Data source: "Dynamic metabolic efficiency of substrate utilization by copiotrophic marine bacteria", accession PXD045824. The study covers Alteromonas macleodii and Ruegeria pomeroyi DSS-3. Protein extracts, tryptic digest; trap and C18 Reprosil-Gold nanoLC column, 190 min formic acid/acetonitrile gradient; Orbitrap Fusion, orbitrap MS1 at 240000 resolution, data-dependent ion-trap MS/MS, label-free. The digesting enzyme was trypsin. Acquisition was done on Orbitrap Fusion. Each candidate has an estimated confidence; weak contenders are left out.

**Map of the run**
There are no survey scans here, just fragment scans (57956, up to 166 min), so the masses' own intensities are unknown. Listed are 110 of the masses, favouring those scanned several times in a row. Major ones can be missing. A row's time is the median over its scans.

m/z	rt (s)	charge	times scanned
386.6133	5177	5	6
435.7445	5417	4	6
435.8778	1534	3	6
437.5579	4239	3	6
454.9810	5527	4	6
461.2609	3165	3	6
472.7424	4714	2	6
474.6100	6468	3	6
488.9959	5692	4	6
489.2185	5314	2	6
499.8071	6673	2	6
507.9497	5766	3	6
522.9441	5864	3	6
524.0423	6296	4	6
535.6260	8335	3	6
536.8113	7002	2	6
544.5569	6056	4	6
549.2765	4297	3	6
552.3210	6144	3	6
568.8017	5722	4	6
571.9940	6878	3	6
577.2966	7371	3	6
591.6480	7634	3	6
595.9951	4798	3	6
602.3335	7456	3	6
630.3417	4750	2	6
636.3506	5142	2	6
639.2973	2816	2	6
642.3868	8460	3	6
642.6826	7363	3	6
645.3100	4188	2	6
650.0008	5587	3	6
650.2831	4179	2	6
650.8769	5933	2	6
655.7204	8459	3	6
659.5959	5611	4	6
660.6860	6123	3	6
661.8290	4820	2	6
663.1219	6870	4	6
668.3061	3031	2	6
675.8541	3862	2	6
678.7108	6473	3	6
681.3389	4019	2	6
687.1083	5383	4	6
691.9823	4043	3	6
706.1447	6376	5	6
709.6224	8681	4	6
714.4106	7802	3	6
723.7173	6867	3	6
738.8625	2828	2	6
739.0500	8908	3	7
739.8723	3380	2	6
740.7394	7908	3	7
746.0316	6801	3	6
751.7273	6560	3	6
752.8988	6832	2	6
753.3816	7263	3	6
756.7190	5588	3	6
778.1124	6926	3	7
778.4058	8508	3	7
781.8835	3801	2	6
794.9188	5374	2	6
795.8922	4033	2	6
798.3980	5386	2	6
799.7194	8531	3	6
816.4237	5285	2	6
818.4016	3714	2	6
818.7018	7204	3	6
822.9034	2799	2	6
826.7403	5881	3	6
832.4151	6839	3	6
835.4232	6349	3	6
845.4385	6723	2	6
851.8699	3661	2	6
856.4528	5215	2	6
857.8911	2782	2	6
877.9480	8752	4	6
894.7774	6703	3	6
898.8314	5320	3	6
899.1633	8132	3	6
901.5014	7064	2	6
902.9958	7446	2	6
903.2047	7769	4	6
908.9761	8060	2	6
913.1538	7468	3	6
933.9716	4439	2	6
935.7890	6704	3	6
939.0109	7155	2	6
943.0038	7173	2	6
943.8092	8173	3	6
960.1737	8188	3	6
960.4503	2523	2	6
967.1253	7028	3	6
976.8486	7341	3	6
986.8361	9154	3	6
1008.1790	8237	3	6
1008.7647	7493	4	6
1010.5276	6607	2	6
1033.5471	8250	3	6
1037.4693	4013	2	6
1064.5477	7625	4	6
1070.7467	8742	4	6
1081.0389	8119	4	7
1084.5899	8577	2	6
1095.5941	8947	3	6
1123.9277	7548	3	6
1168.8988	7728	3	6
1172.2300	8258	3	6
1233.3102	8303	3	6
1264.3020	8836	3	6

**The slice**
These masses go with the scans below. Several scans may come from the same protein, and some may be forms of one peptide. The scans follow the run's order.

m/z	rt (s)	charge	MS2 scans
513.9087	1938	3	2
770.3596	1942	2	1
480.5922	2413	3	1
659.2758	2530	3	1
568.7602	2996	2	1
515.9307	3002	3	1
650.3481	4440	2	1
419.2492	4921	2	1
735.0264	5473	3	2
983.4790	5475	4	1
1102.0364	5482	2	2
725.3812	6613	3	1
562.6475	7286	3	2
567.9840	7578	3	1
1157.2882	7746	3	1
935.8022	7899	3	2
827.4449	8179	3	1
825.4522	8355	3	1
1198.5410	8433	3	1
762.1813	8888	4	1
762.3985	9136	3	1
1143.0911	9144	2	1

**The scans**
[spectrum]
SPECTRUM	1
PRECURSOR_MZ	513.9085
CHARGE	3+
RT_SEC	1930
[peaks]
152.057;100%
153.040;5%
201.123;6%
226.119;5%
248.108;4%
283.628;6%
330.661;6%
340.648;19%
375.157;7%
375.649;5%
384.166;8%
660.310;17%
Annotation: [(660.310, "y5"), (330.661, "y5++"), (248.108, "b4++"), (283.628, "b5++ +A"), (340.648, "b6++ +N"), (384.166, "b7++ +S"), (375.157, "b7-H2O++"), (375.649, "b7-NH3++")]
First choice: HYGHANSLPQQC[+57.0215]K
Estimated confidence: high
Source protein: Uncharacterized protein (SPO3452a, V5UZ33)

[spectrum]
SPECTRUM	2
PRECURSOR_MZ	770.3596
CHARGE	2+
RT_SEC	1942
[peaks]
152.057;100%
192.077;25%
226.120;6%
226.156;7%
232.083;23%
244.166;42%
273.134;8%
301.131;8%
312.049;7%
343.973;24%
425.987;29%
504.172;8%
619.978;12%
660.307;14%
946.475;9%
Annotation: [(660.307, "y5"), (301.131, "b2 +HY"), (273.134, "a2")]
First choice: HYGHANSLPQQC[+57.0215]K
Estimated confidence: low
Source protein: Uncharacterized protein (SPO3452a, V5UZ33), if the peptide is right

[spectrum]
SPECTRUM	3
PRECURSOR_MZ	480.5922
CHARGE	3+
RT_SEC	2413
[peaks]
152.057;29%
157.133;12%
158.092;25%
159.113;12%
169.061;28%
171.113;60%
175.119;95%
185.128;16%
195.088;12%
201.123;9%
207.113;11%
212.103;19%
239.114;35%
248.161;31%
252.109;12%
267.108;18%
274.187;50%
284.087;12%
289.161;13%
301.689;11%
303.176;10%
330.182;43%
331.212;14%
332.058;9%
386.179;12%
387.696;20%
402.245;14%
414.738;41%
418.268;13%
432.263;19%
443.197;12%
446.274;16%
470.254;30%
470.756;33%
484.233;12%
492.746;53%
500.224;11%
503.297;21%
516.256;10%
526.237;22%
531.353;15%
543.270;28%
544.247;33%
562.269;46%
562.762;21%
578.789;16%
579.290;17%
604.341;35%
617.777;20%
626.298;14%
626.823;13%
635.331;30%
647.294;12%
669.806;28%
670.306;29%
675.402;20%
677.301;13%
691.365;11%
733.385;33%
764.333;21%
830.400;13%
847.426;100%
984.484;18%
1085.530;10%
Annotation: [(175.119, "y1 +R"), (274.187, "y2 +V"), (331.212, "y3 +G"), (503.297, "y5 +AT"), (604.341, "y6 +T"), (733.385, "y7 +E"), (847.426, "y8 +N"), (984.484, "y9 +H"), (492.746, "y9++"), (1085.530, "y10 +T"), (543.270, "y10++"), (578.789, "y11++ +A"), (635.331, "y12++ +L"), (171.113, "b2 +AV"), (158.092, "y1-NH3"), (830.400, "y8-NH3"), (484.233, "y9-NH3++"), (626.823, "y12-NH3++"), (157.133, "int(LA-CO)"), (185.128, "int(LA)"), (239.114, "int(TH)"), (252.109, "int(HN)"), (579.290, "y11++ M+1")]
First choice: AVLATHNETATGVR
Estimated confidence: very high
Source protein: Serine--glyoxylate transaminase, putative (SPOA0144, Q5LL83)
Apparently also in the isolation window: RNDGTMSDC[+57.0215]LNR, 3+, precursor 480.21. Ions: y2 289.161, b3 386.179, y3 402.245, b4 443.197, b5 544.247, y5 677.301, y6 764.333

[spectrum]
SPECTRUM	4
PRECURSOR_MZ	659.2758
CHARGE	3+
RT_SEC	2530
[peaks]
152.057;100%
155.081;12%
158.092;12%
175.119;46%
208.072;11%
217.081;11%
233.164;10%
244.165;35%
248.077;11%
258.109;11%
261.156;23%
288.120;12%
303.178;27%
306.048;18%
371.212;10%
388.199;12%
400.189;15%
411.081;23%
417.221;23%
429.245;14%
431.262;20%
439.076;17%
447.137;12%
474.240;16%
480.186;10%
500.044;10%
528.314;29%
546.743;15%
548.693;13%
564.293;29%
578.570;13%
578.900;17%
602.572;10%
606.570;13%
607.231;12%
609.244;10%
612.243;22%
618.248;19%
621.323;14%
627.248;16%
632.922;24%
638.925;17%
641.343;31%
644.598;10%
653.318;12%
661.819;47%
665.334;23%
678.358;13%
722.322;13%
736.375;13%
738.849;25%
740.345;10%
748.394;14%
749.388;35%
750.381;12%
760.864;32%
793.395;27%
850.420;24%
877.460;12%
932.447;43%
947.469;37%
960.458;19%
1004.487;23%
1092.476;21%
Annotation: -
First choice: unassigned

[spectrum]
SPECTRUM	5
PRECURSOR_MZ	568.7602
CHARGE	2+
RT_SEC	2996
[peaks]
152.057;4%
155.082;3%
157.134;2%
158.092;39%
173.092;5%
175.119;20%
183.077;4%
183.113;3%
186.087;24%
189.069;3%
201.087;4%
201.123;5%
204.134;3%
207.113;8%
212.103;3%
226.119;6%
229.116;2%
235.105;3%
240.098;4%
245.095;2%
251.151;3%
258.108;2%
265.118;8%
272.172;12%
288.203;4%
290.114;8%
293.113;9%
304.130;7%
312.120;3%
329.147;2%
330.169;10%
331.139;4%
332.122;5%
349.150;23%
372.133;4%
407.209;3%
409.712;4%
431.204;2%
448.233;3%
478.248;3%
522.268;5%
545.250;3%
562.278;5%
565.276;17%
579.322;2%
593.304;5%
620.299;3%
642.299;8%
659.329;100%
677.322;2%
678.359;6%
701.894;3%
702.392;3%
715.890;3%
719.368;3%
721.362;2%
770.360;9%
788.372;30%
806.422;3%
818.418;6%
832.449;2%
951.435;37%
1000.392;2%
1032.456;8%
Annotation: [(175.119, "y1 +R"), (288.203, "y2 +L"), (448.233, "y3 +C[+57.0215]"), (562.278, "y4 +N"), (659.329, "y5 +P"), (330.169, "y5++"), (788.372, "y6 +E"), (951.435, "y7 +Y"), (186.087, "b2 +NA"), (349.150, "b3 +Y"), (431.204, "y3-NH3"), (545.250, "y4-NH3"), (642.299, "y5-NH3"), (770.360, "y6-H2O"), (331.139, "b3-H2O"), (332.122, "b3-NH3"), (158.092, "a2"), (212.103, "int(PN)"), (265.118, "int(YE-CO)"), (293.113, "int(YE)"), (372.133, "int(PNC[+57.0215])")]
First choice: NAYEPNC[+57.0215]LR
Estimated confidence: very high
Source protein: Uncharacterized protein (SPO3452a, V5UZ33)

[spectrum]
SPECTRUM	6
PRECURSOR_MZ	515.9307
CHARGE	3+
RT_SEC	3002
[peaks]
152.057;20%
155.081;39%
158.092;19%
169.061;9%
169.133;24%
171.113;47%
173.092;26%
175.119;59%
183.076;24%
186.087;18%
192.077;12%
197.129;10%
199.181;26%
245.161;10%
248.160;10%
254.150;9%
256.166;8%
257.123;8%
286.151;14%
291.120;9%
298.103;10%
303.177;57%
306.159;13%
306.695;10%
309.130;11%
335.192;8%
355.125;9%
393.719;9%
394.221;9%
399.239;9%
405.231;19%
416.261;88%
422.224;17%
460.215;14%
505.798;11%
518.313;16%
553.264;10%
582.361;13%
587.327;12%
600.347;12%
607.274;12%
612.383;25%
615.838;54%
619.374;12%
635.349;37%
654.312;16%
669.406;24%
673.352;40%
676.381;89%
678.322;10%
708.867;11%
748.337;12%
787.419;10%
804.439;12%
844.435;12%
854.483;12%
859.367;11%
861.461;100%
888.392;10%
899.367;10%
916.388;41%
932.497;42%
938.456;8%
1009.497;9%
Annotation: [(175.119, "y1 +R"), (303.177, "y3 +GA"), (416.261, "y4 +L"), (612.383, "y6 +PV"), (306.695, "y6++"), (669.406, "y7 +G"), (399.239, "y8++ +Q"), (854.483, "y9 +G"), (505.798, "y10++ +R"), (587.327, "y11++ +Y"), (615.838, "y12++ +G"), (673.352, "y13++ +D"), (708.867, "y14++ +A"), (158.092, "y1-NH3"), (286.151, "y3-NH3"), (183.076, "b2-H2O"), (298.103, "b3-H2O"), (355.125, "b4-H2O"), (859.367, "b8-H2O"), (916.388, "b9-H2O"), (173.092, "a2"), (155.081, "int(GP)"), (169.133, "int(PV-CO)"), (171.113, "int(LG)"), (186.087, "int(GQ)"), (197.129, "int(PV)"), (254.150, "int(GPV)")]
First choice: EADGYRGQGPVLGAR
Estimated confidence: very high
Source protein: Uncharacterized protein (SPO3452a, V5UZ33)
Apparently also in the isolation window: LLGNHAANVTMSSTK, 3+, precursor 515.27. Ions: y2 248.160, y3 335.192, y4 422.224, y5 553.264, y6 654.312, y9 938.456, y10 1009.497

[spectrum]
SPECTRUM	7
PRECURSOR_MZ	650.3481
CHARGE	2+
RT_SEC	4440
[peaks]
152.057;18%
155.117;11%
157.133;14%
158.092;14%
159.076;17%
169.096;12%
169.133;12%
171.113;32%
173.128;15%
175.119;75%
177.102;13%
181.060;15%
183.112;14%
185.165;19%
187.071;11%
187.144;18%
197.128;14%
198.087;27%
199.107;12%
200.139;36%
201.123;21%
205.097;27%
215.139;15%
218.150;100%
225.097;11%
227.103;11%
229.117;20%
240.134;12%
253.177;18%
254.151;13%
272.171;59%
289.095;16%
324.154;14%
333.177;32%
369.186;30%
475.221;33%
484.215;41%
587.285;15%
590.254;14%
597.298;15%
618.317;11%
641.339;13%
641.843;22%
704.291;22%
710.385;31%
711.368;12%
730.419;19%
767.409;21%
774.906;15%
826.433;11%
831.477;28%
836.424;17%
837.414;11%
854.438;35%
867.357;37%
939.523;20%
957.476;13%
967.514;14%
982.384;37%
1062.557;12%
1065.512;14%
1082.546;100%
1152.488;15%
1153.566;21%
Annotation: [(218.150, "y2 +AK"), (333.177, "y3 +D"), (369.186, "b3 +RPD"), (484.215, "b4 +D"), (597.298, "b5 +I"), (710.385, "b6 +L"), (767.409, "b7 +G"), (854.438, "b8 +S"), (967.514, "b9 +I"), (1082.546, "b10 +D"), (1153.566, "b11 +A"), (200.139, "y2-H2O"), (201.123, "y2-NH3"), (836.424, "b8-H2O"), (837.414, "b8-NH3"), (1065.512, "b10-NH3"), (939.523, "a9"), (641.339, "prec-H2O++"), (641.843, "prec-NH3++")]
First choice: RPDDILGSIDAK
Estimated confidence: very high
Source protein: Calpastatin (SPO0017, Q5LWG4)

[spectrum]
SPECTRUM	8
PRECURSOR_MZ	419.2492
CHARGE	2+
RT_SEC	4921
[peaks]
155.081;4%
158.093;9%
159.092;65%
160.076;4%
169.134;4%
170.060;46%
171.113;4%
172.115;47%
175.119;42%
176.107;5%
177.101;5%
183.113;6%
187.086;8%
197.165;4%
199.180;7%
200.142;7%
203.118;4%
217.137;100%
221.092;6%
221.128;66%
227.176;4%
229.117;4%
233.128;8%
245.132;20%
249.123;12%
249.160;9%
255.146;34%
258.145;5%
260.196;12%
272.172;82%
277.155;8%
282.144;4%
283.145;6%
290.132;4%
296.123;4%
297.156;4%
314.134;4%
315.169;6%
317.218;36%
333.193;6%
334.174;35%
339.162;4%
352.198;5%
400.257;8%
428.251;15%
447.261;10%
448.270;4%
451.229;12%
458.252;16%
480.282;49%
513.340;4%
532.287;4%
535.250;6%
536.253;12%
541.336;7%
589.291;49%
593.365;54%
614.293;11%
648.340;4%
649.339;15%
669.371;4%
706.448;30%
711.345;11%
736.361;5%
Annotation: [(260.196, "y2 +LK"), (317.218, "y3 +G"), (480.282, "y4 +Y"), (593.365, "y5 +I"), (706.448, "y6 +L"), (245.132, "b2 +ML"), (217.137, "a2"), (334.174, "int(IYG)"), (447.261, "int(LIYG)")]
First choice: MLIYGLK
Estimated confidence: very high
Source protein: ArsC family protein (SPO1276, Q5LTY4)

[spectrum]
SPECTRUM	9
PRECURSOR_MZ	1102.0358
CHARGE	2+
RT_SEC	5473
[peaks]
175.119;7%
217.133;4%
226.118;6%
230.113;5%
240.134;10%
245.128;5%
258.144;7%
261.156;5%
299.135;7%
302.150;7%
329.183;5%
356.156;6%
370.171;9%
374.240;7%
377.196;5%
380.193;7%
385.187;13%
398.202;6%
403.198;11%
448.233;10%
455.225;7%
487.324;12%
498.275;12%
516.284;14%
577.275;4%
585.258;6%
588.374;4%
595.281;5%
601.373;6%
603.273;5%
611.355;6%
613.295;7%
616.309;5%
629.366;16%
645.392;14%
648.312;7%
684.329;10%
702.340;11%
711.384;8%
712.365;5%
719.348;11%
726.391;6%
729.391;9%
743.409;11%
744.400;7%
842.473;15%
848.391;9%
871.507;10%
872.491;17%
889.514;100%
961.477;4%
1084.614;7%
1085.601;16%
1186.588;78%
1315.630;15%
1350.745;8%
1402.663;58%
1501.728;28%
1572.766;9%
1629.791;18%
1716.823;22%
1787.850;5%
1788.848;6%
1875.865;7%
Annotation: [(175.119, "y1 +R"), (377.196, "y3 +AM"), (448.233, "y4 +A"), (577.275, "y5 +E"), (648.312, "y6 +A"), (719.348, "y7 +A"), (848.391, "y8 +E"), (961.477, "y9 +I"), (1186.588, "y11 +PQ"), (1315.630, "y12 +E"), (1402.663, "y13 +S"), (1501.728, "y14 +V"), (1572.766, "y15 +A"), (1629.791, "y16 +G"), (1716.823, "y17 +S"), (1787.850, "y18 +A"), (258.144, "b3 +VSA"), (329.183, "b4 +A"), (702.340, "b9"), (240.134, "b3-H2O"), (398.202, "b5-H2O"), (613.295, "b8-H2O"), (684.329, "b9-H2O"), (226.118, "int(PQ)"), (230.113, "int(SAA)"), (1788.848, "y18 M+1")]
First choice: VSAASASGAVSEPQIEAAEAAMR
Estimated confidence: very high
Source protein: Acetyltransferase, GNAT family (SPO3758, Q5LM05)

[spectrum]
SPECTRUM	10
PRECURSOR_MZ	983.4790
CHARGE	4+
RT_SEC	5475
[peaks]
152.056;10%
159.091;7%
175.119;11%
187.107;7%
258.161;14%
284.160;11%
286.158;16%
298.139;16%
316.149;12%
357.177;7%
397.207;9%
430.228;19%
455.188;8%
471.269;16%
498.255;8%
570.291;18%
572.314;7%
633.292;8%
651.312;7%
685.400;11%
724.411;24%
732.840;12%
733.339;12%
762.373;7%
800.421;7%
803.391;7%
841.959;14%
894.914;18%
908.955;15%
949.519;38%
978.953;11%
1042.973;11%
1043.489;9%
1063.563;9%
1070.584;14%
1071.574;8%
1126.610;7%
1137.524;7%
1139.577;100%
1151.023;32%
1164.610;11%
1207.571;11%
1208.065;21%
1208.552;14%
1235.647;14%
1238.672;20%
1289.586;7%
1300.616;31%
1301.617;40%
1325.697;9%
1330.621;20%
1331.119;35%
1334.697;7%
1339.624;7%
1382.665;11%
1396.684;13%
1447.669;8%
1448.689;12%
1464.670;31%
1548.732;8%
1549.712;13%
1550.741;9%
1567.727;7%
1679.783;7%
Annotation: [(175.119, "y1 +R"), (471.269, "y4 +PAQ"), (572.314, "y5 +T"), (685.400, "y6 +L"), (800.421, "y7 +D"), (1139.577, "y11"), (570.291, "y11++"), (894.914, "b15++"), (978.953, "b17++ +PA"), (1042.973, "b18++ +Q"), (1151.023, "b20++ +SE"), (1207.571, "b21++ +I"), (1339.624, "b23++ +YT"), (1679.783, "b30++"), (1235.647, "y12-NH3"), (1382.665, "b11-H2O"), (1330.621, "b23-H2O++"), (1331.119, "b23-NH3++"), (1464.670, "b26-NH3++"), (455.188, "int(PGNAD)"), (1208.065, "b21++ M+1")]
First choice: LVYDC[+57.0215]NRPPERADAMPAQSEIYTIPGNADLTPAQR isolated at M+1
Estimated confidence: high
Source protein: N-formylglutamate amidohydrolase family protein (SPO2603, Q5LQ92)

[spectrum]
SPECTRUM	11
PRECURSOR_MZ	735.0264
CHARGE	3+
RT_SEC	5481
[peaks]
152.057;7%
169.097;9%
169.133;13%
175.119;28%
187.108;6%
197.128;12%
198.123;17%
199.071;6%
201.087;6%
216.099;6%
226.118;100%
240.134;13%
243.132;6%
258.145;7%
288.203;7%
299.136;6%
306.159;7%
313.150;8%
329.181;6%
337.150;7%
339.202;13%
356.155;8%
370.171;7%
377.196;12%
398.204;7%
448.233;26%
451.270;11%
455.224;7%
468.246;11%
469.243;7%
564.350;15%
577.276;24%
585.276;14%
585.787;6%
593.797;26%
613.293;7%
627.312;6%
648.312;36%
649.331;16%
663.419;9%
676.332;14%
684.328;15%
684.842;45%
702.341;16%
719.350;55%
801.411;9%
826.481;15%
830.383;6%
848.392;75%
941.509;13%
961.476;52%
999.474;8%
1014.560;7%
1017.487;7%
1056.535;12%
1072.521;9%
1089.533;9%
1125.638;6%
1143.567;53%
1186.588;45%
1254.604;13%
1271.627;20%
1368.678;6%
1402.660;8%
The same neutral mass as scan 9, in a different charge state and at about the same time. Shared peaks include that scan's y4, y5, y6, y7, y8, y9, y11 and y13.
Annotation: [(175.119, "y1 +R"), (306.159, "y2 +M"), (377.196, "y3 +A"), (448.233, "y4 +A"), (577.276, "y5 +E"), (648.312, "y6 +A"), (719.350, "y7 +A"), (848.392, "y8 +E"), (961.476, "y9 +I"), (1089.533, "y10 +Q"), (1186.588, "y11 +P"), (593.797, "y11++"), (1402.660, "y13 +SE"), (187.108, "b2 +VS"), (258.145, "b3 +A"), (329.181, "b4 +A"), (702.341, "b9"), (801.411, "b10 +V"), (1017.487, "b12 +SE"), (830.383, "y8-H2O"), (169.097, "b2-H2O"), (240.134, "b3-H2O"), (398.204, "b5-H2O"), (469.243, "b6-H2O"), (613.293, "b8-H2O"), (684.328, "b9-H2O"), (999.474, "b12-H2O"), (198.123, "int(PQ-CO)"), (201.087, "int(EA)"), (216.099, "int(ASG)"), (226.118, "int(PQ)"), (243.132, "int(IE)"), (339.202, "int(PQI)"), (468.246, "int(EPQI)")]
First choice: VSAASASGAVSEPQIEAAEAAMR
Estimated confidence: very high
Source protein: Acetyltransferase, GNAT family (SPO3758, Q5LM05)
Apparently also in the isolation window: VPQSDDYVLYIR, 2+, precursor 734.38. Ions: b2 197.128, y2 288.203, y4 564.350, y5 663.419, y6 826.481, y7 941.509, y8 1056.535, y9 1143.567, y10 1271.627, y11 1368.678

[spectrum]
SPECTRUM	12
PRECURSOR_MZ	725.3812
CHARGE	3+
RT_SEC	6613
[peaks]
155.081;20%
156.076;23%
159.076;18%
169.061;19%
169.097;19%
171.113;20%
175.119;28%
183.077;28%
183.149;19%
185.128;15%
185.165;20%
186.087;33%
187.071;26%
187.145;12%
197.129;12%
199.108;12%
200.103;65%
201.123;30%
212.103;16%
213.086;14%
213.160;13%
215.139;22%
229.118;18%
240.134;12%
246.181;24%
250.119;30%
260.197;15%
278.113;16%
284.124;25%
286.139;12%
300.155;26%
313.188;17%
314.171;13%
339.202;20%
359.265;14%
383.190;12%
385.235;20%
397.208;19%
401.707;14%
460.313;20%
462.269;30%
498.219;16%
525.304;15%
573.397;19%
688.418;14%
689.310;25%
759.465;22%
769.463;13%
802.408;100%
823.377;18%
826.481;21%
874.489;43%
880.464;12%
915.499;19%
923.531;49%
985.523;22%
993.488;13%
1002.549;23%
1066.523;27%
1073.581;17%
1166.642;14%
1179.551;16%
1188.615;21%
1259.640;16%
Annotation: [(246.181, "y2 +VK"), (359.265, "y3 +I"), (460.313, "y4 +T"), (573.397, "y5 +L"), (688.418, "y6 +D"), (759.465, "y7 +A"), (874.489, "y8 +D"), (1002.549, "y9 +Q"), (1073.581, "y10 +A"), (1188.615, "y11 +D"), (1259.640, "y12 +A"), (278.113, "b2 +NY"), (802.408, "b7"), (401.707, "b7++"), (915.499, "b8 +L"), (985.523, "y9-NH3"), (250.119, "a2"), (284.124, "int(PAD)"), (300.155, "int(ADL)"), (397.208, "int(PADL)")]
First choice: NYKPADLLADAQDADLTIVK
Estimated confidence: very high
Source protein: Amidohydrolase family protein (SPO2544, Q5LQE6)

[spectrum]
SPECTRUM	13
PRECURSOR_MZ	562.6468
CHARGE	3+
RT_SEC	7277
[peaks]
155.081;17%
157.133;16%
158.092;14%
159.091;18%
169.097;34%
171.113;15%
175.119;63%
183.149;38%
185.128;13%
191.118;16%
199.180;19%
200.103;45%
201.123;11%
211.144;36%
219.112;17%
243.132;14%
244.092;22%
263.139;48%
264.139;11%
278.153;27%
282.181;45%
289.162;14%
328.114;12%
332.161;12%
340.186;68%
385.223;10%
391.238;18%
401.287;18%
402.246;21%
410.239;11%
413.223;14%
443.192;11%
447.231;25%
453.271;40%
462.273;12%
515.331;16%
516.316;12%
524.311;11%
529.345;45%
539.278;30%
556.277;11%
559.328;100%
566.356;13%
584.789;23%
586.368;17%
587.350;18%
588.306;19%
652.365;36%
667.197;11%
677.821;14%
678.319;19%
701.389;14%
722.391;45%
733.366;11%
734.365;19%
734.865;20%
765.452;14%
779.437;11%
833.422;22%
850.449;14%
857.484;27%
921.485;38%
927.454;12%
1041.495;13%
Annotation: [(278.153, "y2 +MK"), (391.238, "y3 +L"), (462.273, "y4 +A"), (559.328, "y5 +P"), (722.391, "y6 +Y"), (850.449, "y7 +Q"), (921.485, "y8 +A"), (779.437, "y14++"), (200.103, "b3 +AGA"), (410.239, "b5 +PL"), (539.278, "b6 +E"), (652.365, "b7 +L"), (765.452, "b8 +I"), (833.422, "y7-NH3"), (282.181, "int(APL)"), (332.161, "int(YPA)"), (340.186, "int(PLE)"), (413.223, "int(PALM)"), (453.271, "int(PLEL)"), (566.356, "int(PLELI)")]
First choice: AGAPLELIAQYPALMK
Estimated confidence: very high
Source protein: ArsC family protein (SPO1276, Q5LTY4)

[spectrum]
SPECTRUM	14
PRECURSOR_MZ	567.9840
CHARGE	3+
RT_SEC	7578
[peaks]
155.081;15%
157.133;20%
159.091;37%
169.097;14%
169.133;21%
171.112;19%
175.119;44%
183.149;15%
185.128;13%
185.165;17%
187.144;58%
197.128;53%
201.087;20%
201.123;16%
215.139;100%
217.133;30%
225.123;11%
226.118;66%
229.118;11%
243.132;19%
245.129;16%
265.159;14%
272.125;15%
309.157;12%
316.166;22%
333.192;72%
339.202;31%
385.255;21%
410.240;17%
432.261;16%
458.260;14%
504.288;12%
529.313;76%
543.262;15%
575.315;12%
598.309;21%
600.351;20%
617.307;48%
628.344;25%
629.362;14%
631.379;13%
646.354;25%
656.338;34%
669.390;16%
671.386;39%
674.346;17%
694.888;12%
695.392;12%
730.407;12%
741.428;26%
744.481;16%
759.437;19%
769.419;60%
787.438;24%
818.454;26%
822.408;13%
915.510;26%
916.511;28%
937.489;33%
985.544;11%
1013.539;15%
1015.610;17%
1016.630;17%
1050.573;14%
Relative to scan 13, this peptide measures about 16.01 Da heavier. The peaks in common include scan 13's b5. Moved by the same mass, divided by the ion's charge: scan 13's y8 to 937.489, y14++ to 787.438.
Annotation: [(575.315, "y5"), (937.489, "y8 +AQY"), (1050.573, "y9 +I"), (787.438, "y14++"), (410.240, "b5"), (694.888, "y12-NH3++"), (695.392, "y12-NH3++ M+1")]
First choice: AGAPLELIAQYPALM[+15.9949]K
Estimated confidence: low
Source protein: ArsC family protein (SPO1276, Q5LTY4), if the peptide is right

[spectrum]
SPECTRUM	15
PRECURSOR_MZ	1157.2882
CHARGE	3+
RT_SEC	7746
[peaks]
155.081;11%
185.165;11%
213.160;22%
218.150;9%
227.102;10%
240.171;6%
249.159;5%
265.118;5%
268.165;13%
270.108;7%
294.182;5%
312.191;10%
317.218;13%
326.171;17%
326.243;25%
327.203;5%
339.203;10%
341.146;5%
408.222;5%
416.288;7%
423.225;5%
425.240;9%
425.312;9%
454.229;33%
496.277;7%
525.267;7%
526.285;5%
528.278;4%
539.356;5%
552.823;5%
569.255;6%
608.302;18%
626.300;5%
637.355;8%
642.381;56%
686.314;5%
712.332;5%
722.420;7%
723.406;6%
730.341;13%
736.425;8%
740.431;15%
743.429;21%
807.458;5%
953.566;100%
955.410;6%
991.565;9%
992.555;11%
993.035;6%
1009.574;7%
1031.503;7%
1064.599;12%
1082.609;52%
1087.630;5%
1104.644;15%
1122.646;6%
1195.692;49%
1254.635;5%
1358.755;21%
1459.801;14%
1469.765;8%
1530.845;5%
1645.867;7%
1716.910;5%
Annotation: -
First choice: unidentified

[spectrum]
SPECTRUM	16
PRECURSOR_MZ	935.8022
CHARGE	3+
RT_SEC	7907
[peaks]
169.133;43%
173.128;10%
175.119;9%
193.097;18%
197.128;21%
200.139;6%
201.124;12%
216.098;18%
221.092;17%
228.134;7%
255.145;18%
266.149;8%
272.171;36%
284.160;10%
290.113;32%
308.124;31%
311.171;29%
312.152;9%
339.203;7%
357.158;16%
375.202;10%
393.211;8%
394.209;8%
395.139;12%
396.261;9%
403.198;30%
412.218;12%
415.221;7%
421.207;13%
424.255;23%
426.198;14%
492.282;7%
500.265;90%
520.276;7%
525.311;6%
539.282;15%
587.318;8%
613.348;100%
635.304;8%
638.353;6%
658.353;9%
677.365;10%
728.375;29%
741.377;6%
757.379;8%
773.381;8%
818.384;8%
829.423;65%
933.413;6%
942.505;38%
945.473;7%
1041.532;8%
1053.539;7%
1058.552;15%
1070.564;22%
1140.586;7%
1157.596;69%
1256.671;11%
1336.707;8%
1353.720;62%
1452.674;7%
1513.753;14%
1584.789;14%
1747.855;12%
Annotation: [(175.119, "y1 +R"), (272.171, "y2 +P"), (500.265, "y4 +PM"), (613.348, "y5 +L"), (728.375, "y6 +D"), (829.423, "y7 +T"), (942.505, "y8 +L"), (1070.564, "y9 +Q"), (1157.596, "y10 +S"), (1256.671, "y11 +V"), (1353.720, "y12 +P"), (677.365, "y12++"), (1513.753, "y13 +C[+57.0215]"), (757.379, "y13++"), (1584.789, "y14 +A"), (1747.855, "y15 +Y"), (221.092, "b2 +GY"), (308.124, "b3 +S"), (421.207, "b4 +I"), (520.276, "b5 +V"), (635.304, "b6 +D"), (945.473, "b9 +PVN"), (1058.552, "b10 +I"), (1452.674, "b13 +YAC[+57.0215]"), (255.145, "y2-NH3"), (1053.539, "y9-NH3"), (290.113, "b3-H2O"), (403.198, "b4-H2O"), (1041.532, "b10-NH3"), (193.097, "a2"), (393.211, "a4"), (492.282, "a5"), (169.133, "int(PV-CO)"), (173.128, "int(SI-CO)"), (197.128, "int(PV)"), (200.139, "int(NI-CO)"), (201.124, "int(SI)"), (216.098, "int(SQ)"), (228.134, "int(NI)"), (266.149, "int(PVS-H2O)"), (284.160, "int(PVS)"), (311.171, "int(PVN)"), (357.158, "int(C[+57.0215]PV)"), (395.139, "int(YAC[+57.0215])"), (412.218, "int(PVSQ)"), (415.221, "int(SIVD)"), (424.255, "int(PVNI)"), (426.198, "int(DPVN)"), (587.318, "int(PVNIY)"), (658.353, "int(PVNIYA)")]
First choice: GYSIVDPVNIYAC[+57.0215]PVSQLTDLPMPR
Estimated confidence: very high
Source protein: Acetyltransferase, GNAT family (SPO3758, Q5LM05)

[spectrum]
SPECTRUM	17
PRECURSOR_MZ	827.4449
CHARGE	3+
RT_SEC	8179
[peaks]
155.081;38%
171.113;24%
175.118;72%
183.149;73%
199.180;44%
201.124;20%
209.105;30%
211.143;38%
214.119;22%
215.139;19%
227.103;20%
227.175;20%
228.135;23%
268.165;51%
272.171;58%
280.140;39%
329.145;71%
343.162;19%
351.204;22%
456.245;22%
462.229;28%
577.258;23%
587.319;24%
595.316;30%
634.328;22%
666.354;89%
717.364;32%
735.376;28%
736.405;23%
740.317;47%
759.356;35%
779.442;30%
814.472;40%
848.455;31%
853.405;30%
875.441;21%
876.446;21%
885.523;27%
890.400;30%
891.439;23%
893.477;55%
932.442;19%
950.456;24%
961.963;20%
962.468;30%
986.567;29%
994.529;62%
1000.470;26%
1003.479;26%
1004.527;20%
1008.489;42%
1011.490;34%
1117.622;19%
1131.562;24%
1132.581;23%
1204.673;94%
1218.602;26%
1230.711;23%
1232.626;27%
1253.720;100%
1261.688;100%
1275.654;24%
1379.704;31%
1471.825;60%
Annotation: -
First choice: none found
Seems to contain ions of: AHAPGTVTLC[+57.0215]PLGPLTNIATAFTR, 3+, precursor 827.11. Ions: y1 175.118, b2 209.105, b3 280.140, y5 595.316, b7 634.328, y6 666.354, b8 735.376, y7 779.442, y9 994.529, b10 1008.489, y11 1204.673, y12 1261.688, b13 1275.654, y14 1471.825

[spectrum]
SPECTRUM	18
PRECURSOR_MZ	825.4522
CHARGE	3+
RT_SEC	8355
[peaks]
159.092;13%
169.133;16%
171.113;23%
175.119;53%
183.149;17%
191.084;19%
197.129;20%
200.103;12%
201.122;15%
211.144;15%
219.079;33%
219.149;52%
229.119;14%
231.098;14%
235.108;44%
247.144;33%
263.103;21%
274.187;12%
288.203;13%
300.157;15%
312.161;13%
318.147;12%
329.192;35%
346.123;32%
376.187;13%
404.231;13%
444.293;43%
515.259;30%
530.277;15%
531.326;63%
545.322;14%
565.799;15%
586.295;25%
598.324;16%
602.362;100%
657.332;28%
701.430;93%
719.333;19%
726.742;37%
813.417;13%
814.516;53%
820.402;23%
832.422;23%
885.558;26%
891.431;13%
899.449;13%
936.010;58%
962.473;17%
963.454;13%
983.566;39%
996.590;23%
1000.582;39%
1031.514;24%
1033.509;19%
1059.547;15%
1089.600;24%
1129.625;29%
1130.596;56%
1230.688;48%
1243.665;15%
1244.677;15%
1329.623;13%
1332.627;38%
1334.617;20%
Annotation: [(175.119, "y1 +R"), (274.187, "y2 +V"), (444.293, "y4 +GL"), (531.326, "y5 +S"), (602.362, "y6 +A"), (701.430, "y7 +V"), (814.516, "y8 +L"), (885.558, "y9 +A"), (1000.582, "y10 +D"), (1129.625, "y11 +E"), (247.144, "b2 +FV"), (376.187, "b3 +E"), (1059.547, "b11"), (530.277, "b11++"), (565.799, "b12++ +A"), (1243.665, "b13 +I"), (219.149, "a2"), (171.113, "int(VA)"), (200.103, "int(GAA)"), (201.122, "int(VE-CO)"), (229.119, "int(VE)"), (231.098, "int(TE)"), (300.157, "int(VEA)"), (346.123, "int(TED)"), (1244.677, "b13 M+1")]
First choice: FVEAGKLDGAAAITEDALVASGLVR isolated at M+1
Estimated confidence: high
Source protein: Large ribosomal subunit protein uL15 (rplO, Q5LW38)

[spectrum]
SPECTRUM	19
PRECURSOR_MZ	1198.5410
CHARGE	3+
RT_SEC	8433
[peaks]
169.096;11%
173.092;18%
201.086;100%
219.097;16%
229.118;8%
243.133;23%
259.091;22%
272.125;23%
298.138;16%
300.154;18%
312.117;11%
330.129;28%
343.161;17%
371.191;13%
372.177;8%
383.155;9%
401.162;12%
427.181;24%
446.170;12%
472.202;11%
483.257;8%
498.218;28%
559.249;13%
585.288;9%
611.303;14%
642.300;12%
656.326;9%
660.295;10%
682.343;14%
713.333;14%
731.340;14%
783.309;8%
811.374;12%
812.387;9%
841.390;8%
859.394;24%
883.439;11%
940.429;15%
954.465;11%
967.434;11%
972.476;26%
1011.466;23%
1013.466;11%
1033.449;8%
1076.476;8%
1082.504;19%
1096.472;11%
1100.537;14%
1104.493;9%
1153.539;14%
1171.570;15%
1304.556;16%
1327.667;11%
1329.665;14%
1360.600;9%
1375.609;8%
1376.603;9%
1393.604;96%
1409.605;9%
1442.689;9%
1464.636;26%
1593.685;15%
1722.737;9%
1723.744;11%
Annotation: -
First choice: no reliable match

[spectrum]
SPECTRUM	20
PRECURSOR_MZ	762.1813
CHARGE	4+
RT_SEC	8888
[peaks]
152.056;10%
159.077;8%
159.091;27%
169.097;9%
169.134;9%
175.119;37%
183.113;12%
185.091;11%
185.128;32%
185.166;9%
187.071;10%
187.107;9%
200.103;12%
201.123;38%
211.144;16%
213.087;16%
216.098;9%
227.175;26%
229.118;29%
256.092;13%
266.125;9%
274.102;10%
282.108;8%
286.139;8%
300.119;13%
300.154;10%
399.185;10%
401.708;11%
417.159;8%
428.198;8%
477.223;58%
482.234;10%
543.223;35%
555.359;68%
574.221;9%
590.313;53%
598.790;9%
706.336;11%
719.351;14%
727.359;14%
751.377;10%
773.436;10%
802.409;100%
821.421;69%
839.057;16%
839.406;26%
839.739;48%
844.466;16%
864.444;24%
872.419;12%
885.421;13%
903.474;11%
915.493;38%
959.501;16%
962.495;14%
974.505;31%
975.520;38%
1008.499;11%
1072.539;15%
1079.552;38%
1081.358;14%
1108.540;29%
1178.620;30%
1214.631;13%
Annotation: -
First choice: unassigned
Seems to contain ions of: GSEVGAHILSGAVLDPC[+57.0215]GLDALIPDWKEK, 4+, precursor 762.64. Ions: b3 274.102, b8 751.377, y6 802.409, y7 915.493, b12 1079.552, b13 1178.620

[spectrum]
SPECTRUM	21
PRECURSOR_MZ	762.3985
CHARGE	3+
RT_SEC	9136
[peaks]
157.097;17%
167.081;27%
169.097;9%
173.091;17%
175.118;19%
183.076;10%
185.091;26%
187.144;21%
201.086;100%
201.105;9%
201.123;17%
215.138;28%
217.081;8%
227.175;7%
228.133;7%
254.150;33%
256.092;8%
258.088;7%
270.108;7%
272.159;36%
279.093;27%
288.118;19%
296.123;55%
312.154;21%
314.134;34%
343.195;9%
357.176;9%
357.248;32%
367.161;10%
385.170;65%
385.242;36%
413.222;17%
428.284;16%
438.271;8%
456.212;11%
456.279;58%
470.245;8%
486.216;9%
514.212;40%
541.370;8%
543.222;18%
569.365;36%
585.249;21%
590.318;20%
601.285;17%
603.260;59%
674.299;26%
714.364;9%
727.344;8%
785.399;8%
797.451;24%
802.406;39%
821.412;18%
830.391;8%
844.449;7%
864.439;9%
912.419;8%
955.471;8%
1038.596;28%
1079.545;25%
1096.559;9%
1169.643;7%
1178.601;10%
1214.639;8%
Annotation: [(603.260, "y6"), (674.299, "y7 +A"), (215.138, "b2 +IT"), (272.159, "b3 +G"), (385.242, "b4 +L"), (569.365, "b6 +LA"), (797.451, "b8 +PM"), (1038.596, "b11 +LAG"), (1169.643, "b12 +M"), (201.086, "y2-H2O"), (585.249, "y6-H2O"), (254.150, "b3-H2O"), (187.144, "a2"), (357.248, "a4"), (541.370, "a6"), (270.108, "int(SEA-H2O)"), (288.118, "int(SEA)"), (296.123, "int(PSE-H2O)"), (314.134, "int(PSE)"), (385.170, "int(APSE)"), (413.222, "int(LAPM)"), (514.212, "int(PSEAE)"), (601.285, "int(PMLAGM)")]
First choice: ITGLLAPMLAGMIDTLAPSEAEA
Estimated confidence: high
Also possible: ITGLALPMLAGMIDTLAPSEAEA (very low)
Source protein: N-formylglutamate amidohydrolase family protein (SPO2603, Q5LQ92)

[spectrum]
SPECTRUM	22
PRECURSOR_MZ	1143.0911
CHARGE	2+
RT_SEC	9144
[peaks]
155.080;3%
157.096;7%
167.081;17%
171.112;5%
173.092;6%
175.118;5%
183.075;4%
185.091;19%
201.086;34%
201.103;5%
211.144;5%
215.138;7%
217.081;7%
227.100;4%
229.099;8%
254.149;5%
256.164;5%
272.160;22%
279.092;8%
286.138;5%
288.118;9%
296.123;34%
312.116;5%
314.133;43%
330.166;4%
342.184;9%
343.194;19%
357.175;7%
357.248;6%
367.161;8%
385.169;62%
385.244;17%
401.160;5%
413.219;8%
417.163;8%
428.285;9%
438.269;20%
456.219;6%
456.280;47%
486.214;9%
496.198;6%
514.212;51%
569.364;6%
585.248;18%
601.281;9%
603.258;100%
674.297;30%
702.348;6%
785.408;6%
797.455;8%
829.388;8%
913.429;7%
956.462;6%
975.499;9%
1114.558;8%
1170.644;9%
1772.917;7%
The same neutral mass as scan 21, at another charge and at about the same time. The peaks in common include that scan's b2, b3, b4, b6, b8, y6 and y7.
Annotation: [(603.258, "y6"), (674.297, "y7 +A"), (215.138, "b2 +IT"), (272.160, "b3 +G"), (385.244, "b4 +L"), (569.364, "b6 +LA"), (797.455, "b8 +PM"), (201.086, "y2-H2O"), (585.248, "y6-H2O"), (254.149, "b3-H2O"), (357.248, "a4"), (288.118, "int(SEA)"), (296.123, "int(PSE-H2O)"), (314.133, "int(PSE)"), (330.166, "int(IDT)"), (342.184, "int(PML)"), (385.169, "int(APSE)"), (413.219, "int(LAPM)"), (417.163, "int(SEAE)"), (514.212, "int(PSEAE)"), (601.281, "int(PMLAGM)")]
First choice: ITGLLAPMLAGMIDTLAPSEAEA
Estimated confidence: moderate
Also possible: ITGLALPMLAGMIDTLAPSEAEA (very low)
Source protein: N-formylglutamate amidohydrolase family protein (SPO2603, Q5LQ92), if the peptide is right

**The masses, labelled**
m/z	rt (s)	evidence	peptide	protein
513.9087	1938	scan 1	HYGHANSLPQQC[+57.0215]K	Uncharacterized protein (V5UZ33)
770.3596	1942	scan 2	HYGHANSLPQQC[+57.0215]K (uncertain)	Uncharacterized protein (V5UZ33), if the peptide is right
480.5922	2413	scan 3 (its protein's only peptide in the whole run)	AVLATHNETATGVR	Serine--glyoxylate transaminase, putative (Q5LL83) (rests on one peptide)
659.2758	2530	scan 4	unknown	-
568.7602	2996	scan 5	NAYEPNC[+57.0215]LR	Uncharacterized protein (V5UZ33)
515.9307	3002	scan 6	EADGYRGQGPVLGAR	Uncharacterized protein (V5UZ33)
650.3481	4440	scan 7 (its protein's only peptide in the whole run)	RPDDILGSIDAK	Calpastatin (Q5LWG4) (rests on one peptide)
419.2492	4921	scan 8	MLIYGLK	ArsC family protein (Q5LTY4)
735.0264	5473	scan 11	VSAASASGAVSEPQIEAAEAAMR	Acetyltransferase, GNAT family (Q5LM05)
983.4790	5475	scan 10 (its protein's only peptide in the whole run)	LVYDC[+57.0215]NRPPERADAMPAQSEIYTIPGNADLTPAQR isolated at M+1	N-formylglutamate amidohydrolase family protein (Q5LQ92) (rests on one peptide)
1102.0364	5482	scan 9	VSAASASGAVSEPQIEAAEAAMR	Acetyltransferase, GNAT family (Q5LM05)
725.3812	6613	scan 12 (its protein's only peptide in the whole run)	NYKPADLLADAQDADLTIVK	Amidohydrolase family protein (Q5LQE6) (rests on one peptide)
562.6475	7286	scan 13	AGAPLELIAQYPALMK	ArsC family protein (Q5LTY4)
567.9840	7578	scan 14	AGAPLELIAQYPALM[+15.9949]K (uncertain)	ArsC family protein (Q5LTY4), if the peptide is right
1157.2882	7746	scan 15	unknown	-
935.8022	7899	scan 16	GYSIVDPVNIYAC[+57.0215]PVSQLTDLPMPR	Acetyltransferase, GNAT family (Q5LM05)
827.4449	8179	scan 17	unknown	-
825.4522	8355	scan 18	FVEAGKLDGAAAITEDALVASGLVR isolated at M+1	rplO
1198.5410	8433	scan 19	unknown	-
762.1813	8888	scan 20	unknown	-
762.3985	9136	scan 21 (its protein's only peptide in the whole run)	ITGLLAPMLAGMIDTLAPSEAEA	N-formylglutamate amidohydrolase family protein (Q5LQ92) (rests on one peptide)
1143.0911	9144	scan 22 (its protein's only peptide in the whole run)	ITGLLAPMLAGMIDTLAPSEAEA (uncertain)	N-formylglutamate amidohydrolase family protein (Q5LQ92), if the peptide is right (rests on one peptide)

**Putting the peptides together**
- Scans 1, 5 and 6: 3 peptides of Uncharacterized protein (SPO3452a, V5UZ33). These scans cover residues 98-112, 117-129 and 140-148 of its 158 residues. Scan 2 may belong here too.
- Scans 8 and 13: 2 peptides of ArsC family protein (SPO1276, Q5LTY4). These scans cover residues 1-7 and 65-80 of its 105 residues. Scan 14 may belong here too.
- Scans 9, 11 and 16: 2 peptides of Acetyltransferase, GNAT family (SPO3758, Q5LM05). These scans cover residues 36-58 and 83-107 of its 242 residues.
- Scans 10 and 21: 2 peptides of N-formylglutamate amidohydrolase family protein (SPO2603, Q5LQ92). These scans cover residues 90-124 and 242-264 of its 264 residues. Scan 22 may belong here too.